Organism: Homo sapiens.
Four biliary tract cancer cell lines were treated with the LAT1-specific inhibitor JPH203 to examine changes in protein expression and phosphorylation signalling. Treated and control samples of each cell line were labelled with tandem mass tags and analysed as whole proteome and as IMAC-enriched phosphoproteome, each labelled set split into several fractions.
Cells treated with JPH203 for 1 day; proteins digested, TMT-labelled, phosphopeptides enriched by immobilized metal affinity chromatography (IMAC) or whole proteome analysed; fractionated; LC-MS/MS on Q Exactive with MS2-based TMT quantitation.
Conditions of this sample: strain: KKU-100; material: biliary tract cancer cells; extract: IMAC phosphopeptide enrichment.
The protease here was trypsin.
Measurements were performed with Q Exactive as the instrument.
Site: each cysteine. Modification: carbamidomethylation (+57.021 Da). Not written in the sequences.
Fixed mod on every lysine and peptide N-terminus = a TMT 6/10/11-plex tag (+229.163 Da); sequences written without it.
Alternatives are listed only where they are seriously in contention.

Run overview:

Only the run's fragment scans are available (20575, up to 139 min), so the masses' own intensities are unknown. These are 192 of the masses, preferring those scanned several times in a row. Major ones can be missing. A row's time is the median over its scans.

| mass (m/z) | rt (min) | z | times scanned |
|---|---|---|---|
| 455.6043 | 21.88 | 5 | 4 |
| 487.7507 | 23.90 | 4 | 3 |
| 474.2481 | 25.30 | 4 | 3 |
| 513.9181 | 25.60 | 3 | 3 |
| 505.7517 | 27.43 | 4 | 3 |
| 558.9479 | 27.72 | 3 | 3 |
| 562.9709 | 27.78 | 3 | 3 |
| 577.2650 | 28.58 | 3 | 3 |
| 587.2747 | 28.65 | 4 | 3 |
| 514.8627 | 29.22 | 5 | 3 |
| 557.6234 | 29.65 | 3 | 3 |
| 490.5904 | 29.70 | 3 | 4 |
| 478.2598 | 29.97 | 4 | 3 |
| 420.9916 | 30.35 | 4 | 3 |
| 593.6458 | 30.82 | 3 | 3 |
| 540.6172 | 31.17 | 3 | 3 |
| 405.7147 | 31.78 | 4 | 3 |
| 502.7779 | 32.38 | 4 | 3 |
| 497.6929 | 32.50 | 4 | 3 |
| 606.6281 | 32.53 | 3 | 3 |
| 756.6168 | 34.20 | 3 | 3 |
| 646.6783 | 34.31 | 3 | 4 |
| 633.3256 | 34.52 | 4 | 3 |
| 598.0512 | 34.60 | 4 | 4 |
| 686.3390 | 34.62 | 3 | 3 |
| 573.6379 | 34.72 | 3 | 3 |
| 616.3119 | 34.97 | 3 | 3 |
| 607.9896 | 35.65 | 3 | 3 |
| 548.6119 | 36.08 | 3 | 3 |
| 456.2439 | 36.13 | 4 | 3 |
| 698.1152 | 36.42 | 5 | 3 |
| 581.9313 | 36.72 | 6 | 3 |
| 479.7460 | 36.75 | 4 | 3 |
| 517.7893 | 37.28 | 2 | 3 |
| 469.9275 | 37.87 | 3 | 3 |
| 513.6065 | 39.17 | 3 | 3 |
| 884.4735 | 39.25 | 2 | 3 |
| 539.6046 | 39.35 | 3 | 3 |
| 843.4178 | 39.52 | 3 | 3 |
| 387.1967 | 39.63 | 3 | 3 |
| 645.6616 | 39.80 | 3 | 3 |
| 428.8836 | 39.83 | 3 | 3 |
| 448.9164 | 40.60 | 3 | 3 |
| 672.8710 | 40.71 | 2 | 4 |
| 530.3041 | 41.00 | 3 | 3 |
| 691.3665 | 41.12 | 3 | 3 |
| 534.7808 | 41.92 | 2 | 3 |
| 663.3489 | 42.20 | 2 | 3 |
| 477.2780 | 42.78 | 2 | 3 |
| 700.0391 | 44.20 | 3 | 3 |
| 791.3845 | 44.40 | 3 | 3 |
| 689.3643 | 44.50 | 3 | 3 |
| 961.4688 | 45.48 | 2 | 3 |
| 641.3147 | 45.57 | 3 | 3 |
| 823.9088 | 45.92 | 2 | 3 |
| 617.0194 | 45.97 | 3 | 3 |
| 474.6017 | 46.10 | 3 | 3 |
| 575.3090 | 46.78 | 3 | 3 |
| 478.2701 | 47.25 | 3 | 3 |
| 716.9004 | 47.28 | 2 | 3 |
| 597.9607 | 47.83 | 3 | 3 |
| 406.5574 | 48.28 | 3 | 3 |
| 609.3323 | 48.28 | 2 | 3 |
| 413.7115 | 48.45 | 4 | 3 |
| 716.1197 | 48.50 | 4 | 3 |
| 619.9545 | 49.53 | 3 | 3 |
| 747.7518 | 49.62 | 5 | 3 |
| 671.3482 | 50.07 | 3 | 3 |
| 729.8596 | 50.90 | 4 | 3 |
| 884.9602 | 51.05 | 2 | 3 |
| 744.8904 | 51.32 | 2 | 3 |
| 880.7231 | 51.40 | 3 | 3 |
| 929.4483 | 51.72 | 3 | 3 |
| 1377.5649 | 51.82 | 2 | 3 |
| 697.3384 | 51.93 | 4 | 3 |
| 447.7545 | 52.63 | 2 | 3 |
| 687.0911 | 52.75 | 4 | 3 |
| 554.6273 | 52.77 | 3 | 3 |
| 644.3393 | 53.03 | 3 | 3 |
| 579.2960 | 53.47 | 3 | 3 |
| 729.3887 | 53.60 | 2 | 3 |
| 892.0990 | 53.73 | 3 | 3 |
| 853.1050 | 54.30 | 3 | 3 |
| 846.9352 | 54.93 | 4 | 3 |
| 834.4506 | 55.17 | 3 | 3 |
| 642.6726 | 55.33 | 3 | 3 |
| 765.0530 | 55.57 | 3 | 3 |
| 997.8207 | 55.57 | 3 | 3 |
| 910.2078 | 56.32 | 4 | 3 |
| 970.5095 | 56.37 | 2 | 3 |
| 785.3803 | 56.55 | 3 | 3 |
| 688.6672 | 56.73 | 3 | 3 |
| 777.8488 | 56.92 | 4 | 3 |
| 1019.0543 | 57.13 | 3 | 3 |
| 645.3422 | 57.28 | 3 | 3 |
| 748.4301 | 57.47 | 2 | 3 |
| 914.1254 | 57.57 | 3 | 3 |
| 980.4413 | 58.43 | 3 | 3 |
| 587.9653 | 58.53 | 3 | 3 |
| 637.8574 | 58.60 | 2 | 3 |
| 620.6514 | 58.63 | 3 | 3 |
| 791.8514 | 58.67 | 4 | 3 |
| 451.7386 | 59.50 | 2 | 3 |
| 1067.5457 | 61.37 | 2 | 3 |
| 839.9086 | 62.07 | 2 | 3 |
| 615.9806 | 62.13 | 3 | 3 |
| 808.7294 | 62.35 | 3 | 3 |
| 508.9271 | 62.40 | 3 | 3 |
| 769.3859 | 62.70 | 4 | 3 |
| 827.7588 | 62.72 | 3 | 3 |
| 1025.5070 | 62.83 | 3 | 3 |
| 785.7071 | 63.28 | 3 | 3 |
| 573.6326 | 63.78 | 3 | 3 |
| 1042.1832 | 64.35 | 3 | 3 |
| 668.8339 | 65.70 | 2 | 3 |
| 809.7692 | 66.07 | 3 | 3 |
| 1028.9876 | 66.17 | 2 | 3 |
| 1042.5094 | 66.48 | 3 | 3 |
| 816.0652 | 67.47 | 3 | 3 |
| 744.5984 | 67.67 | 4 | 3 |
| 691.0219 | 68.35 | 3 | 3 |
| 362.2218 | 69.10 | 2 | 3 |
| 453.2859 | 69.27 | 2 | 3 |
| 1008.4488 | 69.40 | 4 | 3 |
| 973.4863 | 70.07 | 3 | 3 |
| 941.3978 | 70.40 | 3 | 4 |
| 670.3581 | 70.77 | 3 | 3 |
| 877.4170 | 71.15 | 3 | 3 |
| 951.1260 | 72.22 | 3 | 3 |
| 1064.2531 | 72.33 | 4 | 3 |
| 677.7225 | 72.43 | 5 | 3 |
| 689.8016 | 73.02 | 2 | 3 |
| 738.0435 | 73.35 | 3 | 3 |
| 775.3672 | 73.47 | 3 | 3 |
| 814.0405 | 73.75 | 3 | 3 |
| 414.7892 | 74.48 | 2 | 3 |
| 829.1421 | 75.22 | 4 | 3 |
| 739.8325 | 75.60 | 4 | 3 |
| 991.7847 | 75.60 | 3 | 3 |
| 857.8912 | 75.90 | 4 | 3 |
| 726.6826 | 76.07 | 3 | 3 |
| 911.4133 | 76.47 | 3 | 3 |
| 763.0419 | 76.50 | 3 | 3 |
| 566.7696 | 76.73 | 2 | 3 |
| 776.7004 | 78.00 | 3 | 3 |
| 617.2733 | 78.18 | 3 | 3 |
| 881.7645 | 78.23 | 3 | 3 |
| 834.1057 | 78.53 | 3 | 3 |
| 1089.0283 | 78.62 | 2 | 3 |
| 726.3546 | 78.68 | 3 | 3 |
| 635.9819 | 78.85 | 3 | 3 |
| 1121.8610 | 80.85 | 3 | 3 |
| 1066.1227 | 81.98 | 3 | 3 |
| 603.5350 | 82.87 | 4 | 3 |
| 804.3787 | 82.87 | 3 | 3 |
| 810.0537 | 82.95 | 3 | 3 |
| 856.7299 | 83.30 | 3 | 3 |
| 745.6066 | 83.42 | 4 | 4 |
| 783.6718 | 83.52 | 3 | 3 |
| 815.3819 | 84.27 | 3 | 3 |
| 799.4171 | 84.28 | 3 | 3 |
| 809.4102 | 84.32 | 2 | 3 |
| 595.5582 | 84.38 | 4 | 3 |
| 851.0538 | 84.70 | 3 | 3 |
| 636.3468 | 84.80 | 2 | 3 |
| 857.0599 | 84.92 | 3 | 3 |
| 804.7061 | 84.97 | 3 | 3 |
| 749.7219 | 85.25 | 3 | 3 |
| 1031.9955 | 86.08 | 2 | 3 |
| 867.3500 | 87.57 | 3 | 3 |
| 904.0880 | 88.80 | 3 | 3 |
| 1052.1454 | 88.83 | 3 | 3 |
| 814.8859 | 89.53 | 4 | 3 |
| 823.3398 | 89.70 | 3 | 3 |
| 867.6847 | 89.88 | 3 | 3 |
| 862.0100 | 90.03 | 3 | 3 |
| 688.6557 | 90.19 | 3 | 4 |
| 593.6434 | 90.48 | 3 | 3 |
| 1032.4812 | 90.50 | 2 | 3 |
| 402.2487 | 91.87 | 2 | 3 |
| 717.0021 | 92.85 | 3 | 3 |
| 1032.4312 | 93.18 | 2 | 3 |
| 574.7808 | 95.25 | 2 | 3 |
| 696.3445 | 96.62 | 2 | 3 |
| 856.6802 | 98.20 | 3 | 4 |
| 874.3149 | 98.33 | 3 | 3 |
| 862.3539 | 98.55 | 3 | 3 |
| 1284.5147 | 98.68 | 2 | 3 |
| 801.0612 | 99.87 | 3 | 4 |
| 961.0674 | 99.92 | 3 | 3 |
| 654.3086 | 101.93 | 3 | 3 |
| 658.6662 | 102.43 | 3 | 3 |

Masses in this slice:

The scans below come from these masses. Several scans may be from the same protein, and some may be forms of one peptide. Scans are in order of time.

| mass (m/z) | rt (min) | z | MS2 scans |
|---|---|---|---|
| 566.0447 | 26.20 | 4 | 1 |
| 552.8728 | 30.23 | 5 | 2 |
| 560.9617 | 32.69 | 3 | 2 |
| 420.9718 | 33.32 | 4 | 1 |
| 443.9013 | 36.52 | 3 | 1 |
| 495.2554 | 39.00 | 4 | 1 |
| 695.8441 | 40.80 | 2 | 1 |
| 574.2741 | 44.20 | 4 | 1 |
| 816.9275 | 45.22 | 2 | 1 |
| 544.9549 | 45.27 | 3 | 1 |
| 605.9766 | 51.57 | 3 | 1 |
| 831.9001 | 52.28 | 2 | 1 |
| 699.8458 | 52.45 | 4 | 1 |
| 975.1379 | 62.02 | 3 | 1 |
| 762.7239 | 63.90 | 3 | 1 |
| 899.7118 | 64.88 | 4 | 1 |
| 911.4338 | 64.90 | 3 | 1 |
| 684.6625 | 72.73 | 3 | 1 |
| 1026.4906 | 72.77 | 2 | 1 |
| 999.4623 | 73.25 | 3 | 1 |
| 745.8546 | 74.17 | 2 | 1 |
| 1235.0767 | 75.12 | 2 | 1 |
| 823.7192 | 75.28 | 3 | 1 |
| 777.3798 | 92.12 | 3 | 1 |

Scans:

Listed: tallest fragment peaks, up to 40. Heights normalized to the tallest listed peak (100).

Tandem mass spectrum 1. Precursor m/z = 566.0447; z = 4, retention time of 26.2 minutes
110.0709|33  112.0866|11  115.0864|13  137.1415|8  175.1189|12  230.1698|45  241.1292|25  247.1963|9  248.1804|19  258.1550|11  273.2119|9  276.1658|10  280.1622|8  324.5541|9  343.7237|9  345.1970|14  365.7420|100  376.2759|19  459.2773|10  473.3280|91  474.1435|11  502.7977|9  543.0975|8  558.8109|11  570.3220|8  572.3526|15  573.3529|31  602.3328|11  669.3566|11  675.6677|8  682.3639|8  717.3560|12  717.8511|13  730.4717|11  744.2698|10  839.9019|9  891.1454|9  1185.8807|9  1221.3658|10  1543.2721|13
Fragment annotation: 365.74 [y4^2+]; 473.33 [y2]; 230.17 [tag ion]; 110.07 [immonium H]; 376.28 [y1]; 345.20 [b1]; 717.85 [b11-H3PO4^2+ isotope]; 717.36 [b11-H3PO4^2+]; 112.09 [immonium R-NH3]; 258.16 [int TR]; 602.33 [y9^2+]; 558.81 [y8^2+]; 730.47 [y4]; 570.32 [b3-H3PO4]
Top hit: DRS(+79.97)PHRSSPSDTRPK - 0.85; DRSPHRS(+79.97)SPSDTRPK - 0.05
From: PHD finger protein 6 (PHF6, Q8IWS0)

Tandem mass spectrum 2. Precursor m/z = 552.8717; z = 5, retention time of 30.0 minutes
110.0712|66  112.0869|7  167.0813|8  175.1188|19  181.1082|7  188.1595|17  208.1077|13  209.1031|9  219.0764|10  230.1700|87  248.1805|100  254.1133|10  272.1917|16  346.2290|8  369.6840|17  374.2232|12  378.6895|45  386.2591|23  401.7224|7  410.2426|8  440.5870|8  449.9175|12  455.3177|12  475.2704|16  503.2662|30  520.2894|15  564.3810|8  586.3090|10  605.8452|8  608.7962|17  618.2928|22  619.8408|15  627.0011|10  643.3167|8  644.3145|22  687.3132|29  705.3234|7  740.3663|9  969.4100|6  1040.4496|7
Fragment annotation: no assignments
Top hit: not identified

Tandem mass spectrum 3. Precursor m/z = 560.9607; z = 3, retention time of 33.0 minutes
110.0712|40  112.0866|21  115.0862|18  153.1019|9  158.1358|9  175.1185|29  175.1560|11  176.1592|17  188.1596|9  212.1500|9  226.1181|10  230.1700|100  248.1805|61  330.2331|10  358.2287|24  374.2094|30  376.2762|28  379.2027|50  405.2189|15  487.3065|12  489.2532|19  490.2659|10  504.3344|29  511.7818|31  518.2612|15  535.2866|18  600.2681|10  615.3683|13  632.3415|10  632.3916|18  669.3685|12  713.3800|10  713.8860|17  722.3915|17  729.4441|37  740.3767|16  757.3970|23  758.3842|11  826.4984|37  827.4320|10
Fragment annotation: 230.17 [tag ion]; 379.20 [b4-H3PO4^2+]; 826.50 [y5]; 729.44 [y4]; 504.33 [y2]; 376.28 [y1]; 358.23 [b1]; 757.40 [b4-H3PO4]; 112.09 [immonium R-NH3]; 632.39 [y3]; 518.26 [b2]; 615.37 [y3-NH3]; 487.31 [y2-NH3]; 490.27 [a2]; 330.23 [a1]
Top hit: QCRT(+79.97)PPQQK - 0.99
From: DENN domain-containing protein 5B (DENND5B, Q6ZUT9)

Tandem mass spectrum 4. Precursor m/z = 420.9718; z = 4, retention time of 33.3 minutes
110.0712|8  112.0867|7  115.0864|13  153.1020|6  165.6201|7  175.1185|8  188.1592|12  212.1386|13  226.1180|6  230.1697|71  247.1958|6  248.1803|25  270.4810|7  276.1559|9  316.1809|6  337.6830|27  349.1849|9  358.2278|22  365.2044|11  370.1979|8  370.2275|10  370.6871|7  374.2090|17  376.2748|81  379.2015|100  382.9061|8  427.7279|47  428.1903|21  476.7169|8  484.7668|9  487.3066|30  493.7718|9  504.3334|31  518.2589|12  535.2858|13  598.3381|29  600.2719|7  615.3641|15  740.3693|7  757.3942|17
Same neutral mass as scan 3, at another charge and at about the same time. The peaks in common include scan 3's b1, b2, y1 and y2.
Fragment annotation: 379.20 [b4-H3PO4^2+]; 376.27 [y1]; 230.17 [tag ion]; 427.73 [b5-H3PO4^2+]; 504.33 [y2]; 487.31 [y2-NH3]; 337.68 [b3^2+]; 358.23 [b1]; 428.19 [b4^2+]; 757.39 [b4-H3PO4]; 615.36 [y3-NH3]; 518.26 [b2]; 476.72 [b5^2+]; 112.09 [immonium R-NH3]; 226.12 [int PQ]
Top hit: QCRT(+79.97)PPQQK - 0.99
From: DENN domain-containing protein 5B (DENND5B, Q6ZUT9)

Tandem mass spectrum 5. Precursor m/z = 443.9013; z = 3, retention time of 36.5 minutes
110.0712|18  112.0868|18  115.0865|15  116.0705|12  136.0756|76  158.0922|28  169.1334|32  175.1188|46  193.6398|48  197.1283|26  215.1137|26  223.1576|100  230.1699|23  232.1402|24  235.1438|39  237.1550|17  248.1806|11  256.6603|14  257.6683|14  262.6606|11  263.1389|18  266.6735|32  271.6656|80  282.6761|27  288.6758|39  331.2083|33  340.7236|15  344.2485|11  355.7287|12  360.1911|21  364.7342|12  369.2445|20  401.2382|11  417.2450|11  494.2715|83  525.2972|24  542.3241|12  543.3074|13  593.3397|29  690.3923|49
Fragment annotation: 494.27 [y4]; 271.67 [b3-H3PO4^2+]; 136.08 [immonium Y]; 690.39 [y6]; 193.64 [b1^2+]; 175.12 [y1]; 235.14 [int VY-CO]; 331.21 [y3]; 169.13 [int PV-CO]; 593.34 [y5]; 158.09 [y1-NH3]; 215.11 [y2-NH3]; 197.13 [int PV]; 232.14 [y2]; 230.17 [tag ion]; 360.19 [int PVY]; 112.09 [immonium R-NH3]; 263.14 [int VY]; 237.16 [b2^2+]; 542.32 [b3-H3PO4]
Top hit: RSS(+79.97)PVYVGR - 0.95
From: Protein-glutamine gamma-glutamyltransferase 2 (TGM2, P21980)

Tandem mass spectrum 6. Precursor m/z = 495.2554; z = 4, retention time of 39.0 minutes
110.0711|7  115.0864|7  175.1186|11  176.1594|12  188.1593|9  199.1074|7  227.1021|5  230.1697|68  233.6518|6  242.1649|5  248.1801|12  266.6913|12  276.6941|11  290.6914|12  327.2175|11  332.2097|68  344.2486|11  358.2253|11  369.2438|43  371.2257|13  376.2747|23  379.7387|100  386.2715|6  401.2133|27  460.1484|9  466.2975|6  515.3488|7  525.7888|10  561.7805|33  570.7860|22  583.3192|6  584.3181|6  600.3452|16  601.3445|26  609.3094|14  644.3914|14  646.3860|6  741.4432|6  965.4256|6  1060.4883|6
Fragment annotation: 379.74 [y4^2+]; 332.21 [b4-H3PO4^2+]; 230.17 [tag ion]; 561.78 [b8-H3PO4^2+]; 376.27 [y1]; 609.31 [y8^2+]; 644.39 [y3-NH3]; 371.23 [y4-NH3^2+]; 266.69 [y2^2+]; 290.69 [b3^2+]; 460.15 [int PCSD]; 515.35 [y2-NH3]; 199.11 [int PE-CO]; 386.27 [b1]; 233.65 [b2-NH3^2+]; 466.30 [b2-NH3]; 741.44 [y4-NH3]; 242.16 [b2^2+]; 227.10 [int PE]
Top hit: RPPT(+79.97)PCSDPERK - 0.99
From: HIRA-interacting protein 3 (HIRIP3, Q9BW71)

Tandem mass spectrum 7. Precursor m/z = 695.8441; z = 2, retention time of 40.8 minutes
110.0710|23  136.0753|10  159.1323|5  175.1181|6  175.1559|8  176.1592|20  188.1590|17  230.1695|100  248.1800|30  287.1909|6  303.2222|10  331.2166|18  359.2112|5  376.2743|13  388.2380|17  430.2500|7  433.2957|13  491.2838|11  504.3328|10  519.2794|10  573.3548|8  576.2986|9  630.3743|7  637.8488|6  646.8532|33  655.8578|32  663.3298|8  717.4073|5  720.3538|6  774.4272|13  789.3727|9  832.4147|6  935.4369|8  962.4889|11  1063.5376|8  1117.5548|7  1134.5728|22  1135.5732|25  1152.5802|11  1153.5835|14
Fragment annotation: 230.17 [tag ion]; 646.85 [precursor-H3PO4^2+]; 331.22 [b1]; 388.24 [b2]; 774.43 [y7-H3PO4]; 433.30 [y2]; 376.27 [y1]; 491.28 [a3]; 962.49 [y9-H3PO4]; 519.28 [b3]; 303.22 [a1]; 504.33 [y3]; 789.37 [b7-H3PO4]; 576.30 [b4]; 663.33 [b5]; 573.35 [y4-H3PO4]; 630.37 [y5-H3PO4]; 720.35 [b6]; 717.41 [y6-H3PO4]; 359.21 [y6-H3PO4^2+]
Top hit: TGMGSGS(+79.97)AGK - 0.99
From: C2 domain-containing protein 5 (C2CD5, Q86YS7)

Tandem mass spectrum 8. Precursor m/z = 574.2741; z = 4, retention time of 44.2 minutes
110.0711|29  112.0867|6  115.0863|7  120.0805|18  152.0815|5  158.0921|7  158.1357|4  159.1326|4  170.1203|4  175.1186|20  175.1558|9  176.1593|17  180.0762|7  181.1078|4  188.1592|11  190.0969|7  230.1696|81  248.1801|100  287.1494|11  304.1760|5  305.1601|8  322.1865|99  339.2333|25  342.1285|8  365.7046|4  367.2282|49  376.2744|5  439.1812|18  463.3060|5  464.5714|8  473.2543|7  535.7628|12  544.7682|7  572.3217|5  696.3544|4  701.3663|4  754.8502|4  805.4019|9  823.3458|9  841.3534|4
Fragment annotation: 230.17 [tag ion]; 367.23 [b1]; 110.07 [immonium H]; 339.23 [a1]; 175.12 [y1]; 439.18 [y6^2+]; 158.09 [y1-NH3]; 112.09 [immonium R-NH3]; 696.35 [y5]
Top hit: HPASEAEIQPQT(+79.97)QVT(+79.97)LR - 0.55; HPAS(+79.97)EAEIQPQTQVT(+79.97)LR - 0.15; HPAS(+79.97)EAEIQPQT(+79.97)QVTLR - 0.15
From: Inactive tyrosine-protein kinase 7 (PTK7, Q13308)

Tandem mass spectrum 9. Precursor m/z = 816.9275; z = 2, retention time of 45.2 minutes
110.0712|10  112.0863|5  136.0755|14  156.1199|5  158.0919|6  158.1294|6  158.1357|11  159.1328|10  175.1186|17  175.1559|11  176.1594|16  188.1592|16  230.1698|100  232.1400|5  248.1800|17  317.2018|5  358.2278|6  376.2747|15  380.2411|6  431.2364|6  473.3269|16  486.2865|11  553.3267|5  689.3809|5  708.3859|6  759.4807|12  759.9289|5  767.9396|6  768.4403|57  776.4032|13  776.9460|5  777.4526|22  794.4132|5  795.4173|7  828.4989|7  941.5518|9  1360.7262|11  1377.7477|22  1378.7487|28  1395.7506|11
Fragment annotation: 230.17 [tag ion]; 175.12 [y1]; 136.08 [immonium Y]; 776.40 [y7-H3PO4]; 759.48 [b3]; 828.50 [b4-H3PO4]; 158.09 [y1-NH3]; 767.94 [precursor-H3PO4^2+]; 431.24 [y4]; 232.14 [y2]; 112.09 [immonium R-NH3]
Top hit: GKDS(+79.97)LYAQGR - 0.98
From: Ribosomal protein eL42-like (RPL36AL, Q969Q0)

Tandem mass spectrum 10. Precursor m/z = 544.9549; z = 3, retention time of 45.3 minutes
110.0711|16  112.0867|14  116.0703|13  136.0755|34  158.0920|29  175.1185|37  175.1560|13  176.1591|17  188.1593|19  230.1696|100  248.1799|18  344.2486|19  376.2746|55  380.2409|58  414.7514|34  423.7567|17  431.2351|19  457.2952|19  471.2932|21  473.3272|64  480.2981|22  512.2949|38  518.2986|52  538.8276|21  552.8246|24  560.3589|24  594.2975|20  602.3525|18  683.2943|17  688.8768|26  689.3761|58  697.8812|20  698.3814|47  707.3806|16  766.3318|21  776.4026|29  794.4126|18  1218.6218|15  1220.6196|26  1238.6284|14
Fragment annotation: 230.17 [tag ion]; 380.24 [b3^2+]; 512.29 [precursor-H3PO4^3+]; 175.12 [y1]; 414.75 [b4-H3PO4^2+]; 136.08 [immonium Y]; 158.09 [y1-NH3]; 776.40 [y7-H3PO4]; 552.82 [b6-H3PO4^2+]; 471.29 [b5-H3PO4^2+]; 594.30 [y5]; 431.24 [y4]; 707.38 [y6]; 112.09 [immonium R-NH3]
Top hit: GKDS(+79.97)LYAQGR - 0.99
From: Ribosomal protein eL42-like (RPL36AL, Q969Q0)

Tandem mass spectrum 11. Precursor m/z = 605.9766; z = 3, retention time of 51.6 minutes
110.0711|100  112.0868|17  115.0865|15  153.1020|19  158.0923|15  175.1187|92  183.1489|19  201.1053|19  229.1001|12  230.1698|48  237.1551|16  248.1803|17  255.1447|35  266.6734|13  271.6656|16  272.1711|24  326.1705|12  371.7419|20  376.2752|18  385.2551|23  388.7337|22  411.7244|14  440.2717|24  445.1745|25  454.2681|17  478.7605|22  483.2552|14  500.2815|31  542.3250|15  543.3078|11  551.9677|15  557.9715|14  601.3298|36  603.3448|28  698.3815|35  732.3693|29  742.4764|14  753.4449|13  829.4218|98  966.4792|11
Fragment annotation: 110.07 [immonium H]; 829.42 [y7]; 175.12 [y1]; 230.17 [tag ion]; 601.33 [y5]; 255.14 [y2-NH3]; 732.37 [y6]; 445.17 [int PMSE]; 272.17 [y2]; 385.26 [y3]; 201.11 [int PM-CO]; 112.09 [immonium R-NH3]; 271.67 [b3-H3PO4^2+]; 237.16 [b2^2+]; 158.09 [y1-NH3]; 542.33 [b3-H3PO4]; 229.10 [int PM]; 966.48 [y8]
Top hit: SRS(+79.97)PLHPMSEIPR - 0.90; S(+79.97)RSPLHPMSEIPR - 0.05
From: E3 ubiquitin-protein ligase RLIM (RLIM, Q9NVW2)

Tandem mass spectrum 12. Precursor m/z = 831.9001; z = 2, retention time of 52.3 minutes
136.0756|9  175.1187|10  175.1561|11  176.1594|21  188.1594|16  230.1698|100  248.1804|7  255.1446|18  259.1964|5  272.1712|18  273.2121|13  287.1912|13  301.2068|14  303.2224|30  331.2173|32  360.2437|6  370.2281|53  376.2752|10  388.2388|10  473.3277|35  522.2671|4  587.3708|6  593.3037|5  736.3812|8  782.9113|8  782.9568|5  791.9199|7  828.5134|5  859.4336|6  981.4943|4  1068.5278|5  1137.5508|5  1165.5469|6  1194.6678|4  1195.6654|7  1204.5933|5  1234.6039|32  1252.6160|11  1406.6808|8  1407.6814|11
Fragment annotation: 230.17 [tag ion]; 331.22 [b1]; 1234.60 [y12-H3PO4]; 303.22 [a1]; 255.14 [y2-NH3]; 272.17 [y2]; 175.12 [y1]; 136.08 [immonium Y]; 782.91 [precursor-H3PO4^2+]; 859.43 [b7-H3PO4]; 593.30 [y5]; 1068.53 [y10]; 1137.55 [y11-H3PO4]; 522.27 [y4]; 981.49 [y9]
Top hit: TPS(+79.97)SSSTLAYSPR - 0.85; TPSS(+79.97)SSTLAYSPR - 0.10
From: E3 ubiquitin-protein ligase TRAF7 (TRAF7, Q6Q0C0)

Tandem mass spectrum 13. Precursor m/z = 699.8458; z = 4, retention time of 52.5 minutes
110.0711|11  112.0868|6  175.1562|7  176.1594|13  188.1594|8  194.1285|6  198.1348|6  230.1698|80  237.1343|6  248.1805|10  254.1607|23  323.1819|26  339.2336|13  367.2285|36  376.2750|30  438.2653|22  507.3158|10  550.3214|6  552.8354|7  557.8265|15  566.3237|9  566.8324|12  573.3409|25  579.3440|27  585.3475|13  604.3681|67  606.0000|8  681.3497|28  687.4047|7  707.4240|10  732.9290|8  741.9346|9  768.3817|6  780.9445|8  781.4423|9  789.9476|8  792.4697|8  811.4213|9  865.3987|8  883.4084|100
Fragment annotation: 883.41 [b6]; 230.17 [tag ion]; 604.37 [y3]; 367.23 [b1]; 376.28 [y1]; 681.35 [b4]; 254.16 [y2^2+]; 438.27 [b2]; 339.23 [a1]; 110.07 [immonium H]; 507.32 [y2]; 566.32 [b3]; 865.40 [b6-H2O]; 687.40 [y4-H3PO4]; 768.38 [b5]; 112.09 [immonium R-NH3]
Top hit: HAQDSDPRS(+79.97)PTLGIART(+79.97)PMK - 0.75; HAQDSDPRSPT(+79.97)LGIART(+79.97)PMK - 0.15; HAQDSDPRS(+79.97)PT(+79.97)LGIARTPMK - 0.05
From: Cell division cycle-associated protein 3 (CDCA3, Q99618)

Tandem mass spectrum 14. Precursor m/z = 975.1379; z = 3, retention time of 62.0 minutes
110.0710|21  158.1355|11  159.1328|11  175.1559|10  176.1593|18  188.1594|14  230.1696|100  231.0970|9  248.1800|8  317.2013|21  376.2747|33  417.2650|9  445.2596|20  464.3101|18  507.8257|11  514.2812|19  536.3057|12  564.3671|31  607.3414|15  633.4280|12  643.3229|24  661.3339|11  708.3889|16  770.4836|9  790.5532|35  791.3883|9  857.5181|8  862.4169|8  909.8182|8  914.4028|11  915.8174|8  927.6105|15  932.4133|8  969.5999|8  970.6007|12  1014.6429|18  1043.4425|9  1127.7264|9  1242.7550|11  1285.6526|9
Fragment annotation: 230.17 [tag ion]; 790.55 [y3]; 376.27 [y1]; 564.37 [y6^2+]; 643.32 [b4-H2O]; 110.07 [immonium H]; 317.20 [b1]; 445.26 [b2]; 514.28 [b3-H2O]; 464.31 [y4^2+]; 1014.64 [y5]; 927.61 [y4]; 507.83 [y5^2+]; 661.33 [b4]; 1242.76 [y7]; 1127.73 [y6]; 417.27 [a2]; 932.41 [b7-H3PO4]
Top hit: SQSES(+79.97)SDEVT(+79.97)ELDLSHGKK - 0.40; SQSESS(+79.97)DEVT(+79.97)ELDLSHGKK - 0.40; SQS(+79.97)ESSDEVT(+79.97)ELDLSHGKK - 0.10; SQSES(+79.97)S(+79.97)DEVTELDLSHGKK - 0.05
From: C2 domain-containing protein 5 (C2CD5, Q86YS7)

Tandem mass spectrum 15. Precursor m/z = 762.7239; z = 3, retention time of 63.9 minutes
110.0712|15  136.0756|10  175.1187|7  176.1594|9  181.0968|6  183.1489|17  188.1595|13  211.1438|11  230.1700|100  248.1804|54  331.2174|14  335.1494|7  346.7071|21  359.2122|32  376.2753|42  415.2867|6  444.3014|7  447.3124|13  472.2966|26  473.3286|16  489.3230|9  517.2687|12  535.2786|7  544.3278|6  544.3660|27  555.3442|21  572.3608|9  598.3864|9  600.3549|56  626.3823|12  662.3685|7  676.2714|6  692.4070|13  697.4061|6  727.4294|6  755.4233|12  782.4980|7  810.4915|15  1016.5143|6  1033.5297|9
Fragment annotation: 230.17 [tag ion]; 600.35 [b3]; 376.28 [y1]; 359.21 [b1]; 472.30 [b2]; 346.71 [y3^2+]; 183.15 [int PI-CO]; 810.49 [b5]; 331.22 [a1]; 692.41 [y3]; 517.27 [y6^2+]; 211.14 [int PI]; 136.08 [immonium Y]; 1033.53 [y6]; 572.36 [a3]; 444.30 [a2]; 782.50 [a5]; 697.41 [b4]
Top hit: ELQPIVYT(+79.97)PEDCRK - 0.70; ELQPIVY(+79.97)TPEDCRK - 0.25
From: Kinesin-like protein KIF18A (KIF18A, Q8NI77)

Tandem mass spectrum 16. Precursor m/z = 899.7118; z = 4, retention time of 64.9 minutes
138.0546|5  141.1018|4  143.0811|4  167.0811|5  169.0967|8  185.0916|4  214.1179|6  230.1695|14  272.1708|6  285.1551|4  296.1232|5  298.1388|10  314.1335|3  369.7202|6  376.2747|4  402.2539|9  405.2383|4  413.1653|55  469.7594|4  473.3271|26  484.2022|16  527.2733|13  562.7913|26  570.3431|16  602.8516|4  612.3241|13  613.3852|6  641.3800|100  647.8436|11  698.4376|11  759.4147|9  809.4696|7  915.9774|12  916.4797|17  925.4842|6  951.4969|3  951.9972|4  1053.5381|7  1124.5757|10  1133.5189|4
Fragment annotation: no assignments
Top hit: unidentified

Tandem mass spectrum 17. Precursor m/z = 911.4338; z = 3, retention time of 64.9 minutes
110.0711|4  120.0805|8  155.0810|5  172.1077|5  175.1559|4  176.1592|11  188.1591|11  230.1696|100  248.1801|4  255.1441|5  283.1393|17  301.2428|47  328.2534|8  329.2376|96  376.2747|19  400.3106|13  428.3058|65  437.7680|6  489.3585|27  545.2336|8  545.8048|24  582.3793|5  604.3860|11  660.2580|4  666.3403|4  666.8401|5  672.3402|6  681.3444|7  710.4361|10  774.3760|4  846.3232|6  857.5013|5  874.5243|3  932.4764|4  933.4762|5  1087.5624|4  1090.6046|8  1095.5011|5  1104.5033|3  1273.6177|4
Fragment annotation: 230.17 [tag ion]; 329.24 [b1]; 428.31 [b2]; 301.24 [a1]; 489.36 [y2]; 545.80 [y7^2+]; 376.27 [y1]; 283.14 [int PGQ]; 400.31 [a2]; 604.39 [y3]; 710.44 [b5]; 120.08 [immonium F]; 1090.60 [y7]; 545.23 [int PGQFD]; 681.34 [y10-H3PO4^2+]; 437.77 [y5^2+]; 155.08 [int PG]; 857.50 [b6]; 582.38 [b4]; 1087.56 [b8]; 1273.62 [b10]; 774.38 [y12-H3PO4^2+]; 660.26 [int PGQFDD]; 874.52 [y5]
Top hit: VVPGQFDDADSS(+79.97)DSENRDLK - 0.50; VVPGQFDDADS(+79.97)SDSENRDLK - 0.50
From: Serine/threonine-protein kinase RIO1 (RIOK1, Q9BRS2)

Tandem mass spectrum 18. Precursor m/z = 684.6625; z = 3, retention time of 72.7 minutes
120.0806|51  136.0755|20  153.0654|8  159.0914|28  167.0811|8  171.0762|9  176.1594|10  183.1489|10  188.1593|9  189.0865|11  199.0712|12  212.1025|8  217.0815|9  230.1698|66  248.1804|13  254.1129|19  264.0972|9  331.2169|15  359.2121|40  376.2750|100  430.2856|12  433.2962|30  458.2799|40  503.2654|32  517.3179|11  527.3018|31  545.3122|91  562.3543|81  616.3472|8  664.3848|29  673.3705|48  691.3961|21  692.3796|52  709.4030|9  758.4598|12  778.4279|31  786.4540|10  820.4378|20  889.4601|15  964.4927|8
Fragment annotation: 376.28 [y1]; 545.31 [b3]; 562.35 [y2]; 230.17 [tag ion]; 692.38 [b4]; 120.08 [immonium F]; 458.28 [b2]; 359.21 [b1]; 778.43 [y4]; 527.30 [b3-H2O]; 664.38 [a4]; 159.09 [immonium W]; 691.40 [y3]; 820.44 [b5]; 889.46 [b6-H3PO4]; 331.22 [a1]; 430.29 [a2]; 199.07 [int ES-H2O]; 517.32 [a3]; 189.09 [int ES-CO]; 217.08 [int ES]; 964.49 [y6]
Top hit: EVSFQS(+79.97)TGESEWK - 0.75; EVSFQST(+79.97)GESEWK - 0.25
From: Complement component 1 Q subcomponent-binding protein, mitochondrial (C1QBP, Q07021)

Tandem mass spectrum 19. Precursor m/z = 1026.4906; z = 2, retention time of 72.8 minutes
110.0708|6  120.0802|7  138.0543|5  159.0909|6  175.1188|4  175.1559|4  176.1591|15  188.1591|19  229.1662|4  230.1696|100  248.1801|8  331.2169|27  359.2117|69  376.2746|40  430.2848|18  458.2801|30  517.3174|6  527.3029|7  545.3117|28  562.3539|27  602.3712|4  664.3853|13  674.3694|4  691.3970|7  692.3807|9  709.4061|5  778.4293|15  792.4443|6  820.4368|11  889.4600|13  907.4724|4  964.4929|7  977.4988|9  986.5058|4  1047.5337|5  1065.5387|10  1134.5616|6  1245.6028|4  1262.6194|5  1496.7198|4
Fragment annotation: 230.17 [tag ion]; 359.21 [b1]; 376.27 [y1]; 458.28 [b2]; 545.31 [b3]; 331.22 [a1]; 562.35 [y2]; 430.28 [a2]; 778.43 [y4]; 664.39 [a4]; 889.46 [b6-H3PO4]; 820.44 [b5]; 1065.54 [y7]; 977.50 [precursor-H3PO4^2+]; 692.38 [b4]; 964.49 [y6]; 691.40 [y3]; 527.30 [b3-H2O]; 120.08 [immonium F]; 1134.56 [y8-H3PO4]; 159.09 [immonium W]; 517.32 [a3]; 792.44 [a5]; 1262.62 [y9-H3PO4]; 1047.53 [b8-H3PO4]; 1496.72 [y11-H3PO4]; 907.47 [y5]; 674.37 [b4-H2O]
Top hit: EVSFQS(+79.97)TGESEWK - 0.98
From: Complement component 1 Q subcomponent-binding protein, mitochondrial (C1QBP, Q07021)

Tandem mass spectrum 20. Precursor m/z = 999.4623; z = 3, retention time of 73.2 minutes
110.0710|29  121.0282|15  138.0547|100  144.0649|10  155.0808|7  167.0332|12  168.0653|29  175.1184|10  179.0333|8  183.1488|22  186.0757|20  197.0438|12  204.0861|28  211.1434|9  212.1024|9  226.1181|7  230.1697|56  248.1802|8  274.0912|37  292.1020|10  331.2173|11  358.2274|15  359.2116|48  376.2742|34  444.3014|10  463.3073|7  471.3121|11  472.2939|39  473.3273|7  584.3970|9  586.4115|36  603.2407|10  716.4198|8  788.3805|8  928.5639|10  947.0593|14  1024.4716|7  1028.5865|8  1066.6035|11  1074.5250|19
Fragment annotation: 230.17 [tag ion]; 359.21 [b1]; 472.29 [b2]; 586.41 [y3]; 376.27 [y1]; 110.07 [immonium H]; 1074.53 [b7]; 331.22 [a1]; 444.30 [a2]; 928.56 [y7]; 603.24 [int PFNED]; 716.42 [b4]
Top hit: EIPFNEDPNPNTHS(+79.97)S(+79.97)GPSTPLK - 0.20; EIPFNEDPNPNT(+79.97)HS(+79.97)SGPSTPLK - 0.15; EIPFNEDPNPNT(+79.97)HSS(+79.97)GPSTPLK - 0.10; EIPFNEDPNPNTHS(+79.97)SGPST(+79.97)PLK - 0.10
From: C2 domain-containing protein 5 (C2CD5, Q86YS7), if the peptide is right

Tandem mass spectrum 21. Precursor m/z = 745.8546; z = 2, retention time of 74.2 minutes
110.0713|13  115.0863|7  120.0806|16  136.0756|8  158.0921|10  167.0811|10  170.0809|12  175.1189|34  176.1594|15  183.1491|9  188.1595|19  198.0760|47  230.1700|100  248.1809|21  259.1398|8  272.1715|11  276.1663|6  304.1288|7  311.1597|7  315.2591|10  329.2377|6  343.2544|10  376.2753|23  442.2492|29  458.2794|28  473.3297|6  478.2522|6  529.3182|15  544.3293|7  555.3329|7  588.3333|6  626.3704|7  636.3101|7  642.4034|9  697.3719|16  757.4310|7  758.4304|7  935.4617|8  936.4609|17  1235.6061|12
Fragment annotation: 230.17 [tag ion]; 175.12 [y1]; 458.28 [b2]; 120.08 [immonium F]; 529.32 [b3]; 343.25 [b1]; 158.09 [y1-NH3]; 315.26 [a1]; 642.40 [b4]; 935.46 [y9-H3PO4]; 259.14 [y2-NH3]; 636.31 [y6-H3PO4]; 757.43 [b5]; 276.17 [y2]
Top hit: LDALDS(+79.97)FGSTR - 0.70; LDALDSFGS(+79.97)TR - 0.30
From: Zinc finger CCCH domain-containing protein 7B (ZC3H7B, Q9UGR2)

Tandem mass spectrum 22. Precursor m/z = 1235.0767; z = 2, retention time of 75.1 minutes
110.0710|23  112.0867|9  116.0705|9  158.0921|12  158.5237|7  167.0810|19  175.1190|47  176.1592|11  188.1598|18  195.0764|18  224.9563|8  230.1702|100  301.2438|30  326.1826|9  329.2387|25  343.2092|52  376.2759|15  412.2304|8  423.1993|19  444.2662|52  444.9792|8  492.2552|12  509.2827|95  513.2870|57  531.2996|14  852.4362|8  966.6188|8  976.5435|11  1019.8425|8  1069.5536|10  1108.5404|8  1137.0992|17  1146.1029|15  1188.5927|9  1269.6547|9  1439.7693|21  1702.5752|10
Fragment annotation: 230.17 [tag ion]; 509.28 [y5-H3PO4]; 513.29 [b3-H3PO4]; 343.21 [y3]; 444.27 [b2]; 175.12 [y1]; 301.24 [a1]; 329.24 [b1]; 110.07 [immonium H]; 1439.77 [y14-H3PO4]; 492.26 [int PSHGL]; 158.09 [y1-NH3]; 1069.55 [y10-H3PO4]; 1269.65 [y12-H3PO4]; 112.09 [immonium R-NH3]; 326.18 [y3-NH3]; 412.23 [y4-H3PO4]
Top hit: VDS(+79.97)PSHGLVTSSLCIPS(+79.97)PAR - 0.65; VDSPS(+79.97)HGLVTSSLCIPS(+79.97)PAR - 0.30
From: Death domain-associated protein 6 (DAXX, Q9UER7)

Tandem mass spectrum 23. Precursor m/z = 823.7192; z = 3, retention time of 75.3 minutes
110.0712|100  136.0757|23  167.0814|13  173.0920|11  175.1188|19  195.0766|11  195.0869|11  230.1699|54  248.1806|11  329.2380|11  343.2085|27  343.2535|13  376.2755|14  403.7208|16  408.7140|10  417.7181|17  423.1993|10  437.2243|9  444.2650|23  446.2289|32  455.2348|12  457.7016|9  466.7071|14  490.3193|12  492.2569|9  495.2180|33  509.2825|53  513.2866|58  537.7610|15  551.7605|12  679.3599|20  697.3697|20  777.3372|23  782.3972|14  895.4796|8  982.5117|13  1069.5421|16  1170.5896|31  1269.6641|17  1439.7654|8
Fragment annotation: 110.07 [immonium H]; 513.29 [b3-H3PO4]; 230.17 [tag ion]; 509.28 [y5-H3PO4]; 495.22 [b7^2+]; 446.23 [b7-H3PO4^2+]; 1170.59 [y11-H3PO4]; 343.21 [y3]; 444.27 [b2]; 777.34 [b5-H2O]; 697.37 [b5-H3PO4]; 175.12 [y1]; 417.72 [b6-H3PO4^2+]; 1269.66 [y12-H3PO4]; 1069.54 [y10-H3PO4]; 466.71 [b6^2+]; 782.40 [y7-H3PO4]; 982.51 [y9-H3PO4]; 551.76 [b8^2+]; 195.09 [int HG]; 329.24 [b1]; 457.70 [b6-H2O^2+]; 492.26 [int PSHGL]; 1439.77 [y14-H3PO4]; 895.48 [y8-H3PO4]
Top hit: VDS(+79.97)PSHGLVTSSLCIPS(+79.97)PAR - 0.99
From: Death domain-associated protein 6 (DAXX, Q9UER7)

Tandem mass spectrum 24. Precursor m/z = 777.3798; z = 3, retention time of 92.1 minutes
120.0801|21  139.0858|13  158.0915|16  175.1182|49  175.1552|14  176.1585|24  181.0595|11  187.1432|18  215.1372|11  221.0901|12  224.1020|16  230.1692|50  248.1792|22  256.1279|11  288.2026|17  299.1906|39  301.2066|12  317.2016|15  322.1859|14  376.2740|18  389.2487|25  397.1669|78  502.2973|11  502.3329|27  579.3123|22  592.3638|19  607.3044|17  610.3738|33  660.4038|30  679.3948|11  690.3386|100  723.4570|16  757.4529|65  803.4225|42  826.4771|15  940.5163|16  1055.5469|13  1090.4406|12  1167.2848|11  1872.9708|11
Fragment annotation: 690.34 [b4-H2O]; 397.17 [b1]; 757.45 [y7]; 230.17 [tag ion]; 175.12 [y1]; 803.42 [b5-H2O]; 610.37 [b4-H3PO4]; 660.40 [y6]; 502.33 [y4]; 389.25 [y3]; 579.31 [a3]; 187.14 [int LT-CO]; 288.20 [y2]; 607.30 [b3]; 158.09 [y1-NH3]; 723.46 [b5-H3PO4]; 940.52 [y9-H3PO4]; 826.48 [y8-H3PO4]; 1055.55 [y10-H3PO4]; 215.14 [int LT]; 256.13 [int PGT]
Top hit: S(+79.97)PLTILQDDNS(+79.97)PGTLTLR - 0.99
From: Cell division cycle-associated protein 3 (CDCA3, Q99618)

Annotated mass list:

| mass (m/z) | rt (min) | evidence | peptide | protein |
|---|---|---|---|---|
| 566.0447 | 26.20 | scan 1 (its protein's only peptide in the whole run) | DRS(+79.97)PHRSSPSDTRPK (site uncertain) | PHF6 (rests on one peptide) |
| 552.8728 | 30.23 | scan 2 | unknown | - |
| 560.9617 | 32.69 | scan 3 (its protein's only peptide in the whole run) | QCRT(+79.97)PPQQK | DENND5B (rests on one peptide) |
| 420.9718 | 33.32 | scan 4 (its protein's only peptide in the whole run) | QCRT(+79.97)PPQQK | DENND5B (rests on one peptide) |
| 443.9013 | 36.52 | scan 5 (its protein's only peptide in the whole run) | RSS(+79.97)PVYVGR | TGM2 (rests on one peptide) |
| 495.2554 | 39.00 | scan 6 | RPPT(+79.97)PCSDPERK | HIRIP3 |
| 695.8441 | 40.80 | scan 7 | TGMGSGS(+79.97)AGK | C2CD5 |
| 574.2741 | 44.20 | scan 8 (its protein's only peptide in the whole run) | HPASEAEIQPQT(+79.97)QVT(+79.97)LR (site uncertain) | PTK7 (rests on one peptide) |
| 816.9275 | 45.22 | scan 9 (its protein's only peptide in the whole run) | GKDS(+79.97)LYAQGR | RPL36AL (rests on one peptide) |
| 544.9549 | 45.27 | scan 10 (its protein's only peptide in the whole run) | GKDS(+79.97)LYAQGR | RPL36AL (rests on one peptide) |
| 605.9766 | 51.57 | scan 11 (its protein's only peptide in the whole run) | SRS(+79.97)PLHPMSEIPR (site uncertain) | RLIM (rests on one peptide) |
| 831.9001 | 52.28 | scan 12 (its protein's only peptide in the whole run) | TPS(+79.97)SSSTLAYSPR (site uncertain) | TRAF7 (rests on one peptide) |
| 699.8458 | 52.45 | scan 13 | HAQDSDPRS(+79.97)PTLGIART(+79.97)PMK (site uncertain) | CDCA3 |
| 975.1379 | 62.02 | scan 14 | SQSES(+79.97)SDEVT(+79.97)ELDLSHGKK (site uncertain) | C2CD5 |
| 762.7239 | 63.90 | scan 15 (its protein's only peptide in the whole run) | ELQPIVYT(+79.97)PEDCRK (site uncertain) | KIF18A (rests on one peptide) |
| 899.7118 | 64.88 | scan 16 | unknown | - |
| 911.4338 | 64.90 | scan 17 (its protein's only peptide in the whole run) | VVPGQFDDADSS(+79.97)DSENRDLK (site uncertain) | RIOK1 (rests on one peptide) |
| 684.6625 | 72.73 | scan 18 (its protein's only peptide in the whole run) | EVSFQS(+79.97)TGESEWK (site uncertain) | C1QBP (rests on one peptide) |
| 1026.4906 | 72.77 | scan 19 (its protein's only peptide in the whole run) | EVSFQS(+79.97)TGESEWK | C1QBP (rests on one peptide) |
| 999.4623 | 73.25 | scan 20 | EIPFNEDPNPNTHS(+79.97)S(+79.97)GPSTPLK (only a guess) | C2CD5, if the peptide is right |
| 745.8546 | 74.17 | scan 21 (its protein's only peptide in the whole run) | LDALDS(+79.97)FGSTR (site uncertain) | ZC3H7B (rests on one peptide) |
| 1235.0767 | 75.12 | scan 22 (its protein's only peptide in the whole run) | VDS(+79.97)PSHGLVTSSLCIPS(+79.97)PAR (site uncertain) | DAXX (rests on one peptide) |
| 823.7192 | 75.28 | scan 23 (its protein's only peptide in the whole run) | VDS(+79.97)PSHGLVTSSLCIPS(+79.97)PAR | DAXX (rests on one peptide) |
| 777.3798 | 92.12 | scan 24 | S(+79.97)PLTILQDDNS(+79.97)PGTLTLR | CDCA3 |

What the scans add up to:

- Scans 7 and 14: 2 peptides of C2 domain-containing protein 5 (C2CD5, Q86YS7). These scans cover residues 317-326 and 657-675 of its 1000 residues. Scan 20 may belong here too.
- Scans 13 and 24: 2 peptides of Cell division cycle-associated protein 3 (CDCA3, Q99618). These scans cover residues 60-79 and 199-216 of its 268 residues.